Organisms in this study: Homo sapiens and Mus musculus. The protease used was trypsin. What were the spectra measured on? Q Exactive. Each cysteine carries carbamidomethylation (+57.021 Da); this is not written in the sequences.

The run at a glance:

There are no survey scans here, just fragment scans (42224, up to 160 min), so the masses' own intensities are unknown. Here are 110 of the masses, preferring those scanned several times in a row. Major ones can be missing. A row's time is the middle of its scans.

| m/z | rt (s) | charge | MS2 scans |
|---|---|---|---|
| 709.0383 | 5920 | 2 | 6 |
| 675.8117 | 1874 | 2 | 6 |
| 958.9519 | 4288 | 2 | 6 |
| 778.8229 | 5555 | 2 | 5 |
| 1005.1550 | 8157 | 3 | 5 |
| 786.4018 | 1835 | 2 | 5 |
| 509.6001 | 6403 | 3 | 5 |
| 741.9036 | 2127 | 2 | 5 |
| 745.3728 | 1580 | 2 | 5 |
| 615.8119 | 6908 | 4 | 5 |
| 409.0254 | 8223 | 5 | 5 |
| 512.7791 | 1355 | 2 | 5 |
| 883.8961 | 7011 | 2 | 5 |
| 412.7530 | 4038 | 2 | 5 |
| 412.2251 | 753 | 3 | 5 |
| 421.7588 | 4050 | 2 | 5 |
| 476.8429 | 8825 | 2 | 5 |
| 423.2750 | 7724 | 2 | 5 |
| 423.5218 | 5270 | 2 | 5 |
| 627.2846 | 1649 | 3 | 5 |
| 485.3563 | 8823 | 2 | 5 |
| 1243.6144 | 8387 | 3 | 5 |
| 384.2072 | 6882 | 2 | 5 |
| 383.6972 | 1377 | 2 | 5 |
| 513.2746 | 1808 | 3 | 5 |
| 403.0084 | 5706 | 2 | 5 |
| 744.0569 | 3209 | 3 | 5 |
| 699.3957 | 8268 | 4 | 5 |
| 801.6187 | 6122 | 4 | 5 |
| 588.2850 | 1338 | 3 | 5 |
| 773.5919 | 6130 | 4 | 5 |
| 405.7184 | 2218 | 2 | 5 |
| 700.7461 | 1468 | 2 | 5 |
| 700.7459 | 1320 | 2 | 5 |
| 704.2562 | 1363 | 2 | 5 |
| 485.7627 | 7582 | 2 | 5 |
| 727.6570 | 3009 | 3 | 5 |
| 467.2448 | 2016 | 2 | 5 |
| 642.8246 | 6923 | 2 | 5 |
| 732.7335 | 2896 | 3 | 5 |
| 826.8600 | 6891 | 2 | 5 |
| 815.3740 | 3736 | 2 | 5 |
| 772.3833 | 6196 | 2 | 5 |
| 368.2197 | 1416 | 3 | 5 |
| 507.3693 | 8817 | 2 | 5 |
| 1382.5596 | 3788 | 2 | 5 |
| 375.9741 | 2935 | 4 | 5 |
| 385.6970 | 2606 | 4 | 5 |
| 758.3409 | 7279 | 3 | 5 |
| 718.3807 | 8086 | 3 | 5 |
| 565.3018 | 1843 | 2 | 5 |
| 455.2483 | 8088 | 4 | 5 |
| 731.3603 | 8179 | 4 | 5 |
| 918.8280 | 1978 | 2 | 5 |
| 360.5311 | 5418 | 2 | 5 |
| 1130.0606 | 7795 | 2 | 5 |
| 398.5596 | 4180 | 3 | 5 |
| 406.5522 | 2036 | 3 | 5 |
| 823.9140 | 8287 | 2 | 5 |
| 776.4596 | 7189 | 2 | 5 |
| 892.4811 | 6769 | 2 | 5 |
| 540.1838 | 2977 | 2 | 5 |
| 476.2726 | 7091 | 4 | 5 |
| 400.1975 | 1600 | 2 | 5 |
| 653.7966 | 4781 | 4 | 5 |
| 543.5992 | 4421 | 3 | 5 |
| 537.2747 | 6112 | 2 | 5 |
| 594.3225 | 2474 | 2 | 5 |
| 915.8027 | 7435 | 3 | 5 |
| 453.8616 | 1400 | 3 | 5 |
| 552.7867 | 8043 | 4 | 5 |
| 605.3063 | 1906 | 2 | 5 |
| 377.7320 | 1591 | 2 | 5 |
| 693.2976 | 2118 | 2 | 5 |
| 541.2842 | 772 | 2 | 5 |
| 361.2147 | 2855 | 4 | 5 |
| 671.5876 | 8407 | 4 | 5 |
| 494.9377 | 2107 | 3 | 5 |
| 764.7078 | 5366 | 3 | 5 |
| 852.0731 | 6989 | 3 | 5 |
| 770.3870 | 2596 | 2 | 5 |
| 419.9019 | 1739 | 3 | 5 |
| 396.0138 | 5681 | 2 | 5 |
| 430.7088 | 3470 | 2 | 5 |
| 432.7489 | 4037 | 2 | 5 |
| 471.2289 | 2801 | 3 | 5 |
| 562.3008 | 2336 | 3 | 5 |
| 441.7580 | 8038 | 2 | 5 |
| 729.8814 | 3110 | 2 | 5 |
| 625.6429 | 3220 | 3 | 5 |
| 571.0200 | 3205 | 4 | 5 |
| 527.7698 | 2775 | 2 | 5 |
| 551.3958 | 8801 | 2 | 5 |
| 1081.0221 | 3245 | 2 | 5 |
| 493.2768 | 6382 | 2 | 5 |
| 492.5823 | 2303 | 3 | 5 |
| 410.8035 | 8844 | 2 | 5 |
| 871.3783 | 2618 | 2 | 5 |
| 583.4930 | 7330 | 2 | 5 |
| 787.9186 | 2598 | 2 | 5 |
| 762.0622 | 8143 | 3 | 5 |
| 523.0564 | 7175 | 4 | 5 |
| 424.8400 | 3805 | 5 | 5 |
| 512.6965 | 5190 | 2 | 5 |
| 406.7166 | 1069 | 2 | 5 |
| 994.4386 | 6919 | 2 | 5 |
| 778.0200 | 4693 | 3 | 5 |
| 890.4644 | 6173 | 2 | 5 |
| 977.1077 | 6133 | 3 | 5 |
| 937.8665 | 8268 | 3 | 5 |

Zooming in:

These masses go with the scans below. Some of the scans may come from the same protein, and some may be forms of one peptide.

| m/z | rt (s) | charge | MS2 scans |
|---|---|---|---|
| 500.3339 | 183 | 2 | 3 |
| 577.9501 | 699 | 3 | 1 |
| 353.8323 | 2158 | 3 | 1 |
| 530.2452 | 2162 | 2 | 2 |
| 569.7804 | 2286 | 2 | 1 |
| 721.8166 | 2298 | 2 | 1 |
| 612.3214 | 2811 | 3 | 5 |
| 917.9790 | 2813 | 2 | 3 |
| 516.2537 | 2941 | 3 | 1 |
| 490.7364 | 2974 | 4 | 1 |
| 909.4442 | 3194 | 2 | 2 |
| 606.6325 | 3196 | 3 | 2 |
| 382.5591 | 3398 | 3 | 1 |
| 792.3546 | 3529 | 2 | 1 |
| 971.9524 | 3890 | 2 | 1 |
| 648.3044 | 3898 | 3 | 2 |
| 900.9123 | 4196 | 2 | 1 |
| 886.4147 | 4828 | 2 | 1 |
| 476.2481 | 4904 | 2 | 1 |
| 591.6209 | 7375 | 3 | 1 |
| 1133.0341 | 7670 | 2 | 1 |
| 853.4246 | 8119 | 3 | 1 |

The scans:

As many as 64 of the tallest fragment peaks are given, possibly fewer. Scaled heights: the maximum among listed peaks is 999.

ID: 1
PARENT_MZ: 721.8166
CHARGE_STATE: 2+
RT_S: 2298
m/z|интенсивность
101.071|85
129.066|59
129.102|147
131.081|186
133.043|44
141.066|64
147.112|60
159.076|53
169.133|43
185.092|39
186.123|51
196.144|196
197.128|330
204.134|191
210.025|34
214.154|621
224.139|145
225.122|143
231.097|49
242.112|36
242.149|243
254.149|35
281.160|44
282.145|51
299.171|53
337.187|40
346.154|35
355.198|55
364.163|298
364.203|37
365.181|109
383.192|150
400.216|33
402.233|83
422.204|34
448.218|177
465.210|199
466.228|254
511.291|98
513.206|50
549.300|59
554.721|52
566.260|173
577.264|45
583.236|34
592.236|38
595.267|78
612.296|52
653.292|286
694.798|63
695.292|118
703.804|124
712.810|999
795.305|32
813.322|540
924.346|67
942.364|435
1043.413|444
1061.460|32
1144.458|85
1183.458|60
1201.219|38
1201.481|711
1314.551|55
Best candidate: QLGTTECSTTCGK
Confidence in the match: high
Close rivals: none found
Protein: Thrombospondin type-1 domain-containing protein 4 (THSD4, Q6ZMP0)
Marked peaks: 147.112 y1, 204.134 y2, 364.163 y3, 465.210 y4, 566.260 y5, 653.292 y6, 813.322 y7, 942.364 y8, 1043.413 y9, 1144.458 y10, 1201.481 y11, 242.149 b2, 299.171 b3, 400.216 b4, 129.102 y1-H2O, 186.123 y2-H2O, 346.154 y3-H2O, 795.305 y7-H2O, 924.346 y8-H2O, 513.206 y9-H2O^2+, 592.236 y11-H2O^2+, 224.139 b2-H2O, 225.122 b2-NH3, 281.160 b3-H2O, 282.145 b3-NH3, 383.192 b4-NH3, 612.296 b6-H2O, 1061.460 b10-H2O, 101.071 a1, 214.154 a2, 712.810 parent-H2O^2+, 131.081 internal GT-CO, 141.066 internal GT-H2O, 159.076 internal GT, 231.097 internal TE, 133.043 imm C(cam)

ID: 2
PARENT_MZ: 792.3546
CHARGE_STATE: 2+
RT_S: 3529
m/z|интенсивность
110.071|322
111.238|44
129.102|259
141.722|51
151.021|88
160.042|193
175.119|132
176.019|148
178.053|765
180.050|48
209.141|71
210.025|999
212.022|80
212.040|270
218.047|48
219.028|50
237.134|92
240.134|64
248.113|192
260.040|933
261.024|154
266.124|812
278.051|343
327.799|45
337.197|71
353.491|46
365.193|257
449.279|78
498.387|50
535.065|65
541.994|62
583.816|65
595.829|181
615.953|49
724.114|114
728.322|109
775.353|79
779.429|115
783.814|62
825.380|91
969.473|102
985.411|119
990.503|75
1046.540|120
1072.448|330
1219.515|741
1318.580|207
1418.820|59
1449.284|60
Best candidate: GAHVFSCGYQNSTR
Confidence in the match: high
Close rivals: none found
Protein: Transcription initiation factor TFIID subunit 2 (TAF2, Q6P1X5)
Marked peaks: 175.119 y1, 825.380 y7, 985.411 y8, 1072.448 y9, 1219.515 y10, 1318.580 y11, 728.322 y12^2+, 266.124 b3, 365.193 b4, 248.113 b3-H2O, 337.197 a4, 110.071 imm H

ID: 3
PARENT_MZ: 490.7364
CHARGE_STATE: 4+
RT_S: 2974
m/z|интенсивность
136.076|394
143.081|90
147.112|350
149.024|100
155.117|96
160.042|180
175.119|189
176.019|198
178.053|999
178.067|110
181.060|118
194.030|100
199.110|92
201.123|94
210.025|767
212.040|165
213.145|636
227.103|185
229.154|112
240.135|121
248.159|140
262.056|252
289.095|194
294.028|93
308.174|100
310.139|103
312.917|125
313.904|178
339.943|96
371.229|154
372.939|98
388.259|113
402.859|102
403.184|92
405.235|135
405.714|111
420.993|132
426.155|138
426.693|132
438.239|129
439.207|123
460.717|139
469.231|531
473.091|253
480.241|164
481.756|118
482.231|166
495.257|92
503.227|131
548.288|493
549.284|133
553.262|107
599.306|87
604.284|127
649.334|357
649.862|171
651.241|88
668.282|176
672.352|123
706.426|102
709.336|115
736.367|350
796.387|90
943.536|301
Best candidate: CQHLEKPETTSTCQLK
Confidence in the match: high
Close rivals: none found
Protein: Thrombospondin type-1 domain-containing protein 4 (THSD4, Q6ZMP0)
Marked peaks: 147.112 y1, 388.259 y3, 548.288 y4, 649.334 y5, 736.367 y6, 289.095 b2, 426.155 b3, 668.282 b5, 796.387 b6, 371.229 y3-NH3, 503.227 b8-NH3^2+, 553.262 b9-H2O^2+, 604.284 b10-NH3^2+

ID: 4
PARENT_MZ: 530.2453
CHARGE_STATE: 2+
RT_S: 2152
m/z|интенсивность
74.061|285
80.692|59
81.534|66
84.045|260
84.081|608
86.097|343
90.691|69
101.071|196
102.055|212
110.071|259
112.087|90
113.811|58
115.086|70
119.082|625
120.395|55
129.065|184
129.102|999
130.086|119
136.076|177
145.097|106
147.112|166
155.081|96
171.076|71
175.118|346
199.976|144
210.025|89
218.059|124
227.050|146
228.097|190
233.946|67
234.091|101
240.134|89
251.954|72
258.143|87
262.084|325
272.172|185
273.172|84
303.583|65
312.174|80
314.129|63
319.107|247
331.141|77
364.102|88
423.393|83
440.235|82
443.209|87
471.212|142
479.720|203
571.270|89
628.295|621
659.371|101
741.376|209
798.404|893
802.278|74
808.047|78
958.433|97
Best candidate: TCGLGMQHR
Confidence in the match: high
Close rivals: none found
Protein: Thrombospondin type-1 domain-containing protein 4 (THSD4, Q6ZMP0)
Marked peaks: 175.118 y1, 312.174 y2, 440.235 y3, 571.270 y4, 628.295 y5, 741.376 y6, 798.404 y7, 958.433 y8, 479.720 y8^2+, 262.084 b2, 319.107 b3, 471.212 y8-NH3^2+, 74.061 a1, 234.091 a2, 218.059 internal CG, 331.141 internal CGL, 84.045 imm Q-NH3, 86.097 imm L/I, 101.071 imm Q, 110.071 imm H, 112.087 imm R-NH3

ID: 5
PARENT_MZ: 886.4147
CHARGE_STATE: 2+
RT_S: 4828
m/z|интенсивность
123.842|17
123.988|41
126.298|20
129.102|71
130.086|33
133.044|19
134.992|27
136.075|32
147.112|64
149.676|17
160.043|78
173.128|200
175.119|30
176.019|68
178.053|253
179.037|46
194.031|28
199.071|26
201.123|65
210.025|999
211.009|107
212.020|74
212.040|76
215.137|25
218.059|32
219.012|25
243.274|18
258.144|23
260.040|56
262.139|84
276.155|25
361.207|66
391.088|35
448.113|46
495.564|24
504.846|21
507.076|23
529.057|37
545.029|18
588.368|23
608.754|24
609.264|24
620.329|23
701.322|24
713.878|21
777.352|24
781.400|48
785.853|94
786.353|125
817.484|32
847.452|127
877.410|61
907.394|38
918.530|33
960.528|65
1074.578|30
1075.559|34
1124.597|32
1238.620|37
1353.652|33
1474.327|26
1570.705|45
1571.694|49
Best candidate: SIGCDDYLGSDKVVDK selected as M+1
Confidence in the match: high
Close rivals: none found
Protein: Thrombospondin type-1 domain-containing protein 4 (THSD4, Q6ZMP0)
Marked peaks: 147.112 y1, 262.139 y2, 361.207 y3, 588.368 y5, 847.452 y8, 960.528 y9, 1238.620 y11, 1353.652 y12, 1570.705 y14, 785.853 y14^2+, 201.123 b2, 258.144 b3, 129.102 y1-H2O, 130.086 y1-NH3, 173.128 a2, 391.088 internal CDD, 448.113 internal GCDD, 133.044 imm C(cam), 136.075 imm Y, 786.353 y14^2+ iso1

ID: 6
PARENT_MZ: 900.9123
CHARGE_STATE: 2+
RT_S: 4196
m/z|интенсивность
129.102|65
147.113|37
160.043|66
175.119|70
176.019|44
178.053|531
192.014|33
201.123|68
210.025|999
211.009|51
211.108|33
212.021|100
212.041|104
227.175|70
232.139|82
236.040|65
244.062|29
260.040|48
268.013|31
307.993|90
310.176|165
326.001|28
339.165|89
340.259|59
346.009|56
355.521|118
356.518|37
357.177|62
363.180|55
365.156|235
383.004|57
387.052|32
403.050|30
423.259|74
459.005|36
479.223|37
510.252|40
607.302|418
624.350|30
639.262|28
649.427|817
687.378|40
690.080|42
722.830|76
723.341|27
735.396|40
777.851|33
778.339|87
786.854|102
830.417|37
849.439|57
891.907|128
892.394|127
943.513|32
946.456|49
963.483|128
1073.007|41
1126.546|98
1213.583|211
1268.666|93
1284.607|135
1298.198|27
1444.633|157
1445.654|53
Best candidate: EVQCASYNNKPFMGR
Confidence in the match: high
Close rivals: none found
Protein: Thrombospondin type-1 domain-containing protein 4 (THSD4, Q6ZMP0)
Marked peaks: 175.119 y1, 232.139 y2, 363.180 y3, 510.252 y4, 607.302 y5, 735.396 y6, 849.439 y7, 963.483 y8, 1126.546 y9, 1213.583 y10, 1284.607 y11, 1444.633 y12, 722.830 y12^2+, 786.854 y13^2+, 357.177 b3, 946.456 y8-NH3, 777.851 y13-H2O^2+, 778.339 y13-NH3^2+, 211.108 b2-H2O, 339.165 b3-H2O, 201.123 a2, 891.907 parent-H2O^2+, 892.394 parent-NH3^2+

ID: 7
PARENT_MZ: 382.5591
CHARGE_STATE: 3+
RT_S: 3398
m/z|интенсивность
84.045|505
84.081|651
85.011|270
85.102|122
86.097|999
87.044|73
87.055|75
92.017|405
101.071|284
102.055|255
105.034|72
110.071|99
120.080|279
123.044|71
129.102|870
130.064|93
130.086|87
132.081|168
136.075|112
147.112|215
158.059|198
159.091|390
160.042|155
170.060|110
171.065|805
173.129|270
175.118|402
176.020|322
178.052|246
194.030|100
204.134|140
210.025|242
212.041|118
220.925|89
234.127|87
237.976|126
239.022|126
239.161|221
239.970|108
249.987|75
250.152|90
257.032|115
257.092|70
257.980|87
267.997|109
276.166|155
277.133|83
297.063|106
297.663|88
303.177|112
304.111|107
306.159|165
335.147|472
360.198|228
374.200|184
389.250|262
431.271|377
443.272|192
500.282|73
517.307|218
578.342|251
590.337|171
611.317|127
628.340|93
Best candidate: TKSLAQQLTR
Confidence in the match: fairly high
Close rivals: none found
Protein: Laminin subunit gamma-2 (LAMC2, Q13753)
Marked peaks: 175.118 y1, 276.166 y2, 389.250 y3, 517.307 y4, 500.282 y4-NH3, 250.152 y4-H2O^2+, 628.340 y5-NH3, 84.045 imm Q-NH3, 84.081 imm K-NH3, 86.097 imm L/I, 101.071 imm Q

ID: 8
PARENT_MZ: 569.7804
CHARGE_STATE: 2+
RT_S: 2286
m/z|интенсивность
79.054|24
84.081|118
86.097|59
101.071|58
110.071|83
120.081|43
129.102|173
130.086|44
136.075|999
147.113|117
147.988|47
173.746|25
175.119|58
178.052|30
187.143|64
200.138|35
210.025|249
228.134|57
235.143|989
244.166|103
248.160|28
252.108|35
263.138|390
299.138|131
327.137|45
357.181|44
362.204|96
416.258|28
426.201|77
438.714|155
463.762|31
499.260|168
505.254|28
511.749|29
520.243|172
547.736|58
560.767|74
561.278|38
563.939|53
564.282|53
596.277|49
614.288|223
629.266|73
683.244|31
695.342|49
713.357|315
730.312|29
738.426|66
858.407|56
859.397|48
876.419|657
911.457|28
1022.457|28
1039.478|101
Best candidate: VYYVDHNTK
Confidence in the match: high
Close rivals: none found
Protein: NEDD4-like E3 ubiquitin-protein ligase WWP2 (WWP2, O00308)
Marked peaks: 147.113 y1, 248.160 y2, 362.204 y3, 499.260 y4, 614.288 y5, 713.357 y6, 357.181 y6^2+, 876.419 y7, 438.714 y7^2+, 1039.478 y8, 520.243 y8^2+, 263.138 b2, 426.201 b3, 129.102 y1-H2O, 130.086 y1-NH3, 596.277 y5-H2O, 299.138 y5-NH3^2+, 695.342 y6-H2O, 858.407 y7-H2O, 859.397 y7-NH3, 1022.457 y8-NH3, 235.143 a2, 560.767 parent-H2O^2+, 252.108 internal HN, 84.081 imm K-NH3, 110.071 imm H, 136.075 imm Y

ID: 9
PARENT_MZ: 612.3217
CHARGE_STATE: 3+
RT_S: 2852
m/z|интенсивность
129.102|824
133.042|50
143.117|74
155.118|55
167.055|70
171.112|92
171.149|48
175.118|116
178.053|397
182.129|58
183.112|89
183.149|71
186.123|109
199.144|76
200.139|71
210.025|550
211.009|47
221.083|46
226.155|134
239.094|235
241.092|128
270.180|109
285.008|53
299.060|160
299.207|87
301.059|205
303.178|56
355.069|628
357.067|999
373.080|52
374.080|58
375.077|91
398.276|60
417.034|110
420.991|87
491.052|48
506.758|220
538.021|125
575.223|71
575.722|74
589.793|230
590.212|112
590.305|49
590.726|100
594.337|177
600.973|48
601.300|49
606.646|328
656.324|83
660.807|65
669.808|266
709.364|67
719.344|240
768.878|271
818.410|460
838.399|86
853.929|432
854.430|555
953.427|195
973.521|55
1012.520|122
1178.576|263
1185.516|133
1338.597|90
Best candidate: KAVVVCPKDEDYKQR
Confidence in the match: high
Close rivals: none found
Protein: Heterogeneous nuclear ribonucleoprotein U (HNRNPU, Q00839)
Marked peaks: 175.118 y1, 303.178 y2, 594.337 y4, 709.364 y5, 838.399 y6, 953.427 y7, 1178.576 y9, 589.793 y9^2+, 1338.597 y10, 669.808 y10^2+, 719.344 y11^2+, 768.878 y12^2+, 818.410 y13^2+, 853.929 y14^2+, 200.139 b2, 299.207 b3, 398.276 b4, 660.807 y10-H2O^2+, 182.129 b2-H2O, 183.112 b2-NH3, 606.646 parent-NH3^3+, 270.180 internal AVV, 133.042 imm C(cam), 854.430 y14^2+ iso1

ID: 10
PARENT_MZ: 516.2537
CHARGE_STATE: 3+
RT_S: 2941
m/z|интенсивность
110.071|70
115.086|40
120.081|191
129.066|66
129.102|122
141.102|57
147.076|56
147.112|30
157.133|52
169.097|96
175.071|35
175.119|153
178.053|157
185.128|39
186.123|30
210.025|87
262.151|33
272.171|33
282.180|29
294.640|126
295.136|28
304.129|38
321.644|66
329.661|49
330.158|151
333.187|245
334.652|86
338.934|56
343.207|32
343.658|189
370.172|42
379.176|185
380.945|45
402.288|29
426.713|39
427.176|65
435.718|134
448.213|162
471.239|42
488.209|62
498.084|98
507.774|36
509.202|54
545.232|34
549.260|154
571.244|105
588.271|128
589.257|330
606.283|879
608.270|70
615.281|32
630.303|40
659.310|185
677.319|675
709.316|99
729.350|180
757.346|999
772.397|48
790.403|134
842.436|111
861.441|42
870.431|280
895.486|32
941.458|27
Best candidate: SRDETPALAGTDASR
Confidence in the match: high
Close rivals: none found
Protein: Thrombospondin type-1 domain-containing protein 4 (THSD4, Q6ZMP0)
Marked peaks: 175.119 y1, 262.151 y2, 333.187 y3, 448.213 y4, 549.260 y5, 606.283 y6, 677.319 y7, 790.403 y8, 861.441 y9, 488.209 b4, 589.257 b5, 343.658 b6^2+, 757.346 b7, 379.176 b7^2+, 870.431 b8, 435.718 b8^2+, 941.458 b9, 471.239 b9^2+, 588.271 y6-H2O, 294.640 y6-H2O^2+, 659.310 y7-H2O, 330.158 y7-H2O^2+, 772.397 y8-H2O, 571.244 b5-H2O, 334.652 b6-H2O^2+, 370.172 b7-H2O^2+, 426.713 b8-H2O^2+, 729.350 a7, 842.436 a8, 129.066 internal AG, 141.102 internal PA-CO, 157.133 internal AL-CO, 169.097 internal PA, 185.128 internal AL, 282.180 internal PAL

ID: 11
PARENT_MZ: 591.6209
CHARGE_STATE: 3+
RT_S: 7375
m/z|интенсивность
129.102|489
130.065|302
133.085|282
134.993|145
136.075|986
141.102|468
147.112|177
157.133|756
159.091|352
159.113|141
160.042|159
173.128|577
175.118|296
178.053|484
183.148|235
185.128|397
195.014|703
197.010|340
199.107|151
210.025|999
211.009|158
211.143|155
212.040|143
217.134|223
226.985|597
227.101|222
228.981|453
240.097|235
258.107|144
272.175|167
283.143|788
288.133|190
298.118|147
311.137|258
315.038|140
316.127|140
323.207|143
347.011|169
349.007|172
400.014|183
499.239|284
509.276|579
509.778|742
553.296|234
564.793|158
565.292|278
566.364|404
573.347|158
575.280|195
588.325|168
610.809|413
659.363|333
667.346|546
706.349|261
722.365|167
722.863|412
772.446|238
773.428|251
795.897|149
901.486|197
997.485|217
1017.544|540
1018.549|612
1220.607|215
Best candidate: FYEWEPFAEVKGNR selected as M+1
Confidence in the match: medium
Close rivals: none found
Protein: Thrombospondin type-1 domain-containing protein 4 (THSD4, Q6ZMP0), if the peptide is right
Marked peaks: 175.118 y1, 573.347 y5, 773.428 y7, 1017.544 y9, 509.276 y9^2+, 311.137 b2, 564.793 y10-H2O^2+, 283.143 a2, 136.075 imm Y, 159.091 imm W, 509.778 y9^2+ iso1, 565.292 y10-H2O^2+ iso1, 1018.549 y9 iso1

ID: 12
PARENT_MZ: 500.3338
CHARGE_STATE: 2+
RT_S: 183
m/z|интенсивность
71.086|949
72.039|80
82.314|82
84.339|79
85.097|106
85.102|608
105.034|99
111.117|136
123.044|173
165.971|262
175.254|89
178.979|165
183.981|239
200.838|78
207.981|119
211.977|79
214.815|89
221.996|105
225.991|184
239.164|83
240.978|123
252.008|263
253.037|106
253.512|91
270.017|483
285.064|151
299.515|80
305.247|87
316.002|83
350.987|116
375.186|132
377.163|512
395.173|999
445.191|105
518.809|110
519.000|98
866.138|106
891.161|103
Best candidate: none found

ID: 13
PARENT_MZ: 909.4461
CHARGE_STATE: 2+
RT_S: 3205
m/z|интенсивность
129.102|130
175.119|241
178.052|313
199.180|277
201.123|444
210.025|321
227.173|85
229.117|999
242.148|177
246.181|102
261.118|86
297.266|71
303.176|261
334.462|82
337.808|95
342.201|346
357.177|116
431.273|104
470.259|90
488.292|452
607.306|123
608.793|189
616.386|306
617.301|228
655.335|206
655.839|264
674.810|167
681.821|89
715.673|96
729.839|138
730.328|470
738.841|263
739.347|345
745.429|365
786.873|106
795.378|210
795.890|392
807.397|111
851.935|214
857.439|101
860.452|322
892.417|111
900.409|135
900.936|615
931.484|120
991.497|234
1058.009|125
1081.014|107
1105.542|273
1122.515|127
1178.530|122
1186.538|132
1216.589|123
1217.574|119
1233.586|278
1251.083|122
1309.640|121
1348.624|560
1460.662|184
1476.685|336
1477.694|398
Best candidate: DLIQDQNMDEKGKQR
Confidence in the match: high
Close rivals: none found
Protein: Pinin (PNN, Q9H307)
Marked peaks: 175.119 y1, 303.176 y2, 431.273 y3, 488.292 y4, 616.386 y5, 745.429 y6, 860.452 y7, 991.497 y8, 1105.542 y9, 1233.586 y10, 617.301 y10^2+, 1348.624 y11, 674.810 y11^2+, 1476.685 y12, 738.841 y12^2+, 795.378 y13^2+, 851.935 y14^2+, 229.117 b2, 342.201 b3, 470.259 b4, 608.793 y10-NH3^2+, 729.839 y12-H2O^2+, 730.328 y12-NH3^2+, 786.873 y13-NH3^2+, 201.123 a2, 900.936 parent-NH3^2+, 199.180 internal LI-CO, 227.173 internal LI, 242.148 internal IQ, 357.177 internal IQD, 739.347 y12^2+ iso1, 1477.694 y12 iso1

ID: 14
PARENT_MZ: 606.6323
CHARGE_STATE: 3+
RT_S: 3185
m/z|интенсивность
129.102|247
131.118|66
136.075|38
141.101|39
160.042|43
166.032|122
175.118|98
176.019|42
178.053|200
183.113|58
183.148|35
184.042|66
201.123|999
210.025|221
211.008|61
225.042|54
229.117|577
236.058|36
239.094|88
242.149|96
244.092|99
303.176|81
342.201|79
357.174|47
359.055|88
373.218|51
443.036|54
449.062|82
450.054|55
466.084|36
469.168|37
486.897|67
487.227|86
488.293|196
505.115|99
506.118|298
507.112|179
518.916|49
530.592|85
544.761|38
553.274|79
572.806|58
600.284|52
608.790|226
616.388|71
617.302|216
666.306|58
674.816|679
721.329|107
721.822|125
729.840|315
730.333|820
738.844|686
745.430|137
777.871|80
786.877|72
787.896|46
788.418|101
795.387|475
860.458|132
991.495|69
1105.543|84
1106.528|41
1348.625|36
The same neutral mass as scan 13, in a different charge state and at about the same time. Recurring here: that scan's y7, y8, y9, y10^2+, y11, y11^2+, y12^2+ and y13^2+.
Best candidate: DLIQDQNMDEKGKQR
Confidence in the match: high
Close rivals: none found
Protein: Pinin (PNN, Q9H307)
Marked peaks: 175.118 y1, 303.176 y2, 488.293 y4, 616.388 y5, 745.430 y6, 373.218 y6^2+, 860.458 y7, 991.495 y8, 1105.543 y9, 553.274 y9^2+, 617.302 y10^2+, 1348.625 y11, 674.816 y11^2+, 738.844 y12^2+, 795.387 y13^2+, 530.592 y13^3+, 229.117 b2, 342.201 b3, 544.761 y9-NH3^2+, 608.790 y10-NH3^2+, 666.306 y11-NH3^2+, 729.840 y12-H2O^2+, 730.333 y12-NH3^2+, 786.877 y13-NH3^2+, 201.123 a2, 242.149 internal IQ, 244.092 internal QD, 357.174 internal IQD

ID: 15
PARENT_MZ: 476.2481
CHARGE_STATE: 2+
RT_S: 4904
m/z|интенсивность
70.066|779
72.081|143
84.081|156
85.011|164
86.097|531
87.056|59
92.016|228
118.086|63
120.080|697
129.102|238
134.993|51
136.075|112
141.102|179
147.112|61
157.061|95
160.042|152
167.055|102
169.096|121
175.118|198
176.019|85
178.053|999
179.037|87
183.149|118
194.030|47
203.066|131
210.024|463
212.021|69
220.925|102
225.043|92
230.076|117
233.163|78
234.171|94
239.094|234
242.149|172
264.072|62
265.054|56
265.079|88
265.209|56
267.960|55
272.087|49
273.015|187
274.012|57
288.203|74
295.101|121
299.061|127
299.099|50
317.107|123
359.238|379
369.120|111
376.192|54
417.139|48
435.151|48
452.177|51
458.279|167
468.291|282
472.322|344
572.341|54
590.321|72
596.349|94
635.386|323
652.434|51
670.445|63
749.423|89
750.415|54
Best candidate: SN[Deamidated]NYLALR
Confidence in the match: high
Close rivals: none found
Protein: Thrombospondin type-1 domain-containing protein 4 (THSD4, Q6ZMP0)
Marked peaks: 175.118 y1, 288.203 y2, 359.238 y3, 472.322 y4, 635.386 y5, 749.423 y6, 203.066 b2, 317.107 b3, 299.099 b3-H2O, 86.097 imm L/I, 87.056 imm N, 136.075 imm Y

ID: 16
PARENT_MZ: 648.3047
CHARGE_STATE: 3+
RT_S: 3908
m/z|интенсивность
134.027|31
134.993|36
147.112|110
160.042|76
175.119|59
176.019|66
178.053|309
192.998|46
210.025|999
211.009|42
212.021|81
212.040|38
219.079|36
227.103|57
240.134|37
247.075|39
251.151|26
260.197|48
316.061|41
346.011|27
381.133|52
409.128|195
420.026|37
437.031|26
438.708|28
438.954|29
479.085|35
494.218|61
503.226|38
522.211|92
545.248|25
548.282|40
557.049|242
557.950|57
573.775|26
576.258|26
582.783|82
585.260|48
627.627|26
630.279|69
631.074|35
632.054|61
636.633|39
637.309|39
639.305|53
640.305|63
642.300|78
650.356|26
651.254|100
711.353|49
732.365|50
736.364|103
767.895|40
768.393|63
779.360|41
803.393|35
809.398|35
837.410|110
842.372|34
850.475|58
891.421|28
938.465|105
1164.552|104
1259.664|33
Against scan 3, the neutral mass is about 17.02 Da lighter. The peaks in common include that scan's y1, y4 and y6. Moved by the same mass: scan 3's b3 to 409.128, b5 to 651.254, b6 to 779.360.
Best candidate: CQ[Ammonia-loss]HLEKPETTSTCQLK
Confidence in the match: medium
Close rivals: none found
Protein: Thrombospondin type-1 domain-containing protein 4 (THSD4, Q6ZMP0), if the peptide is right
Marked peaks: 147.112 y1, 260.197 y2, 548.282 y4, 736.364 y6, 837.410 y7, 938.465 y8, 1164.552 y10, 582.783 y10^2+, 711.353 y12^2+, 767.895 y13^2+, 557.950 y14^3+, 409.128 b3, 522.211 b4, 651.254 b5, 779.360 b6, 438.708 b7^2+, 503.226 b8^2+, 573.775 y10-H2O^2+, 494.218 b8-H2O^2+, 381.133 a3, 642.300 parent-H2O^3+, 768.393 y13^2+ iso1

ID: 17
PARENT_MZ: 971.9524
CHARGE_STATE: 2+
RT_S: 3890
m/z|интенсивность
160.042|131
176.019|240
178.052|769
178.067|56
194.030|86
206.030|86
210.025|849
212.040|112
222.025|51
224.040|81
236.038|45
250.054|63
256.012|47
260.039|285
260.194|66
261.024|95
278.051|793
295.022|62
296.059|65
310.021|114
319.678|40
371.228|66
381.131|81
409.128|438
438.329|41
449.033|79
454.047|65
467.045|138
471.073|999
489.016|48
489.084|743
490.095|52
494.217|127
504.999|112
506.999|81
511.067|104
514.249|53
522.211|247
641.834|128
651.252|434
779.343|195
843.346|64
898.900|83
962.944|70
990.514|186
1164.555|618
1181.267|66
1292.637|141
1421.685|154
Best candidate: CQ[Ammonia-loss]HLEKPETTSTCQLK
Confidence in the match: low
Close rivals: none found
Protein: Thrombospondin type-1 domain-containing protein 4 (THSD4, Q6ZMP0), if the peptide is right
Marked peaks: 260.194 y2, 1164.555 y10, 1292.637 y11, 1421.685 y12, 409.128 b3, 522.211 b4, 651.252 b5, 779.343 b6, 898.900 b15^2+, 371.228 y3-NH3, 494.217 b8-H2O^2+, 381.131 a3, 962.944 parent-H2O^2+

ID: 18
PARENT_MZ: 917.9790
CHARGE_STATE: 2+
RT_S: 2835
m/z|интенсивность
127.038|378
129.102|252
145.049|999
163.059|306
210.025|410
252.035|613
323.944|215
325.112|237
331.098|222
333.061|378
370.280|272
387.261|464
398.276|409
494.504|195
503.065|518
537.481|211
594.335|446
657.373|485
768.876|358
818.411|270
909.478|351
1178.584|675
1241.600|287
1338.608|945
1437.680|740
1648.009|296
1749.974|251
Same neutral mass as scan 9, at another charge and at about the same time. Shared peaks include that scan's b4, y4, y9, y10, y12^2+ and y13^2+.
Best candidate: KAVVVCPKDEDYKQR
Confidence in the match: fairly high
Close rivals: none found
Protein: Heterogeneous nuclear ribonucleoprotein U (HNRNPU, Q00839)
Marked peaks: 594.335 y4, 1178.584 y9, 1338.608 y10, 1437.680 y11, 768.876 y12^2+, 818.411 y13^2+, 398.276 b4, 657.373 b6, 370.280 a4

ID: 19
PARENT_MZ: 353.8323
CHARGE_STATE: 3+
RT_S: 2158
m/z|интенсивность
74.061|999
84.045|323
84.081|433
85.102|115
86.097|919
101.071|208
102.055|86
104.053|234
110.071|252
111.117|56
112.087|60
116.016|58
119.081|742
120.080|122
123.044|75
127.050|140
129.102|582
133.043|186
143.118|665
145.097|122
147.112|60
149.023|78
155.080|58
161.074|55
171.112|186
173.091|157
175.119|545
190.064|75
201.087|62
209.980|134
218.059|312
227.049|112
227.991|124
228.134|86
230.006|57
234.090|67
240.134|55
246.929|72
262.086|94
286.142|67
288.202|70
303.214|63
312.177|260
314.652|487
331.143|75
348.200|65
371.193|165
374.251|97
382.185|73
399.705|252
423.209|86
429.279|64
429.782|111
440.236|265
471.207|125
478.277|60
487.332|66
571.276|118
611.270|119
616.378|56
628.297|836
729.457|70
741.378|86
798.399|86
Same neutral mass as scan 4, in a different charge state and at about the same time. The peaks in common include that scan's b2, y1, y2, y3, y4, y5, y6 and y7.
Best candidate: TCGLGMQHR
Confidence in the match: high
Close rivals: none found
Protein: Thrombospondin type-1 domain-containing protein 4 (THSD4, Q6ZMP0)
Marked peaks: 175.119 y1, 312.177 y2, 440.236 y3, 571.276 y4, 286.142 y4^2+, 628.297 y5, 314.652 y5^2+, 741.378 y6, 371.193 y6^2+, 798.399 y7, 399.705 y7^2+, 262.086 b2, 423.209 y3-NH3, 611.270 y5-NH3, 471.207 b5-H2O, 74.061 a1, 234.090 a2, 143.118 internal GL-CO, 171.112 internal GL, 190.064 internal CG-CO, 218.059 internal CG, 228.134 internal GLG, 331.143 internal CGL, 84.045 imm Q-NH3, 86.097 imm L/I, 101.071 imm Q, 104.053 imm M, 110.071 imm H, 112.087 imm R-NH3, 133.043 imm C(cam)

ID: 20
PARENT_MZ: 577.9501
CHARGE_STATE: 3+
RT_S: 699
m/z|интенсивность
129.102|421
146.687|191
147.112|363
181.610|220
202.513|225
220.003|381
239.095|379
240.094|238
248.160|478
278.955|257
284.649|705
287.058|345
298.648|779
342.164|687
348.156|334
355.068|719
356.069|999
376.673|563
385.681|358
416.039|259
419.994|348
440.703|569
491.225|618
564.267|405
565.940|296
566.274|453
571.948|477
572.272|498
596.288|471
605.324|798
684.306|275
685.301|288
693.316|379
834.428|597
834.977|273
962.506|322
Best candidate: GRASSHSSQTQGGGSVTK
Confidence in the match: fairly high
Close rivals: none found
Protein: Prelamin-A/C (LMNA, P02545)
Marked peaks: 147.112 y1, 248.160 y2, 605.324 y7, 834.428 y9, 596.288 b6, 298.648 b6^2+, 342.164 b7^2+, 385.681 b8^2+, 564.267 b11^2+, 693.316 b15^2+, 129.102 y1-H2O, 376.673 b8-H2O^2+, 440.703 b9-H2O^2+, 491.225 b10-H2O^2+, 684.306 b15-H2O^2+, 571.948 parent-H2O^3+, 572.272 parent-NH3^3+

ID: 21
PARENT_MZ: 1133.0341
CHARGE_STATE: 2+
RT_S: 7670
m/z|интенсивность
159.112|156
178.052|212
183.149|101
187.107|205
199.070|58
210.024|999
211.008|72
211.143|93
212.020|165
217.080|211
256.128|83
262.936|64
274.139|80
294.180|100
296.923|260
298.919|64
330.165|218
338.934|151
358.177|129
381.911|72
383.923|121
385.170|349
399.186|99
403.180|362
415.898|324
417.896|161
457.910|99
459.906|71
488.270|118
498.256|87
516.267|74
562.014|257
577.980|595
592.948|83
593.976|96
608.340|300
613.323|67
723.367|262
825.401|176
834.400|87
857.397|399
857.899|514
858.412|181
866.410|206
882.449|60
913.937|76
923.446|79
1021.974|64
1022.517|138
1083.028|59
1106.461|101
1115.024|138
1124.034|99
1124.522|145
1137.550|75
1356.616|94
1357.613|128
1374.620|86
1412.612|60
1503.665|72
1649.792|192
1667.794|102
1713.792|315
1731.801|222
Best candidate: unidentified

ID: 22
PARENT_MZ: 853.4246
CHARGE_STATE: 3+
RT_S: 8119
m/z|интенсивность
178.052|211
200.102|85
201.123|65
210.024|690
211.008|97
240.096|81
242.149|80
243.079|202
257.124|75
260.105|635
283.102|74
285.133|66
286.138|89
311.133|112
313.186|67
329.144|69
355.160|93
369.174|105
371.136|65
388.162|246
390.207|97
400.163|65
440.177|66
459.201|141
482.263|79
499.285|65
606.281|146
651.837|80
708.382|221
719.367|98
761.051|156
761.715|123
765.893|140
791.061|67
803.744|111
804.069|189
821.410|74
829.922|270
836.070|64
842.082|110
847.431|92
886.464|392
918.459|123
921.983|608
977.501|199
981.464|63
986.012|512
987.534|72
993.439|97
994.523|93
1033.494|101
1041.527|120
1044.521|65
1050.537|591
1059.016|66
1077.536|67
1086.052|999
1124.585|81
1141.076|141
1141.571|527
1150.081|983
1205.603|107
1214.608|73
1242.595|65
Best candidate: MQQAEQALQDILRDAQISEGASR
Confidence in the match: high
Close rivals: none found
Protein: Laminin subunit gamma-2 (LAMC2, Q13753)
Marked peaks: 390.207 y4, 606.281 y6, 719.367 y7, 847.431 y8, 918.459 y9, 1033.494 y10, 651.837 y12^2+, 708.382 y13^2+, 765.893 y14^2+, 829.922 y15^2+, 886.464 y16^2+, 921.983 y17^2+, 986.012 y18^2+, 1050.537 y19^2+, 1086.052 y20^2+, 1150.081 y21^2+, 260.105 b2, 388.162 b3, 459.201 b4, 821.410 y15-NH3^2+, 977.501 y18-NH3^2+, 1041.527 y19-H2O^2+, 1077.536 y20-NH3^2+, 1141.076 y21-H2O^2+, 1141.571 y21-NH3^2+, 1205.603 y22-NH3^2+, 243.079 b2-NH3, 371.136 b3-NH3, 200.102 internal QA, 201.123 internal IS, 242.149 internal LQ, 257.124 internal QQ, 311.133 internal QAE-H2O, 313.186 internal QAL, 329.144 internal QAE

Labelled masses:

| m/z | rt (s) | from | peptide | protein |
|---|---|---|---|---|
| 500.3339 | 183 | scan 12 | unknown | - |
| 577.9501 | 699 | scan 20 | GRASSHSSQTQGGGSVTK | LMNA |
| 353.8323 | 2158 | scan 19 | TCGLGMQHR | THSD4 |
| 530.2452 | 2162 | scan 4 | TCGLGMQHR | THSD4 |
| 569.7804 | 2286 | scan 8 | VYYVDHNTK | WWP2 |
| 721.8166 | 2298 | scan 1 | QLGTTECSTTCGK | THSD4 |
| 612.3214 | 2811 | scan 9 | KAVVVCPKDEDYKQR | HNRNPU |
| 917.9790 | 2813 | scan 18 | KAVVVCPKDEDYKQR | HNRNPU |
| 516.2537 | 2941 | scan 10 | SRDETPALAGTDASR | THSD4 |
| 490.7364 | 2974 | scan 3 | CQHLEKPETTSTCQLK | THSD4 |
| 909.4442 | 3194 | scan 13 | DLIQDQNMDEKGKQR | PNN |
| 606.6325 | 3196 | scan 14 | DLIQDQNMDEKGKQR | PNN |
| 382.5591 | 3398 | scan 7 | TKSLAQQLTR | LAMC2 |
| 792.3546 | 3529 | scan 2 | GAHVFSCGYQNSTR | TAF2 |
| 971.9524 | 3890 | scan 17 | CQ[Ammonia-loss]HLEKPETTSTCQLK (only a guess) | THSD4, if the peptide is right |
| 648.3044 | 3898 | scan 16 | CQ[Ammonia-loss]HLEKPETTSTCQLK (uncertain) | THSD4, if the peptide is right |
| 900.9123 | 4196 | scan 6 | EVQCASYNNKPFMGR | THSD4 |
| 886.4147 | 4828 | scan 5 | SIGCDDYLGSDKVVDK selected as M+1 | THSD4 |
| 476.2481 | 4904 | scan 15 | SN[Deamidated]NYLALR | THSD4 |
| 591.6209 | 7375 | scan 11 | FYEWEPFAEVKGNR selected as M+1 (uncertain) | THSD4, if the peptide is right |
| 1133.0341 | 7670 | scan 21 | unknown | - |
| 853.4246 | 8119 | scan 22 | MQQAEQALQDILRDAQISEGASR | LAMC2 |

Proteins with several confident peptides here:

- Scans 1, 3, 4, 5, 6, 10, 15 and 19: 7 peptides of Thrombospondin type-1 domain-containing protein 4 (THSD4, Q6ZMP0). These scans cover residues 117-131, 315-329, 385-400, 448-455, 623-635, 691-699 and 719-734 of its 1018 residues. Scans 11, 16 and 17 may belong here too.
- Scans 7 and 22: 2 peptides of Laminin subunit gamma-2 (LAMC2, Q13753). These scans cover residues 653-675 and 823-832 of its 1193 residues.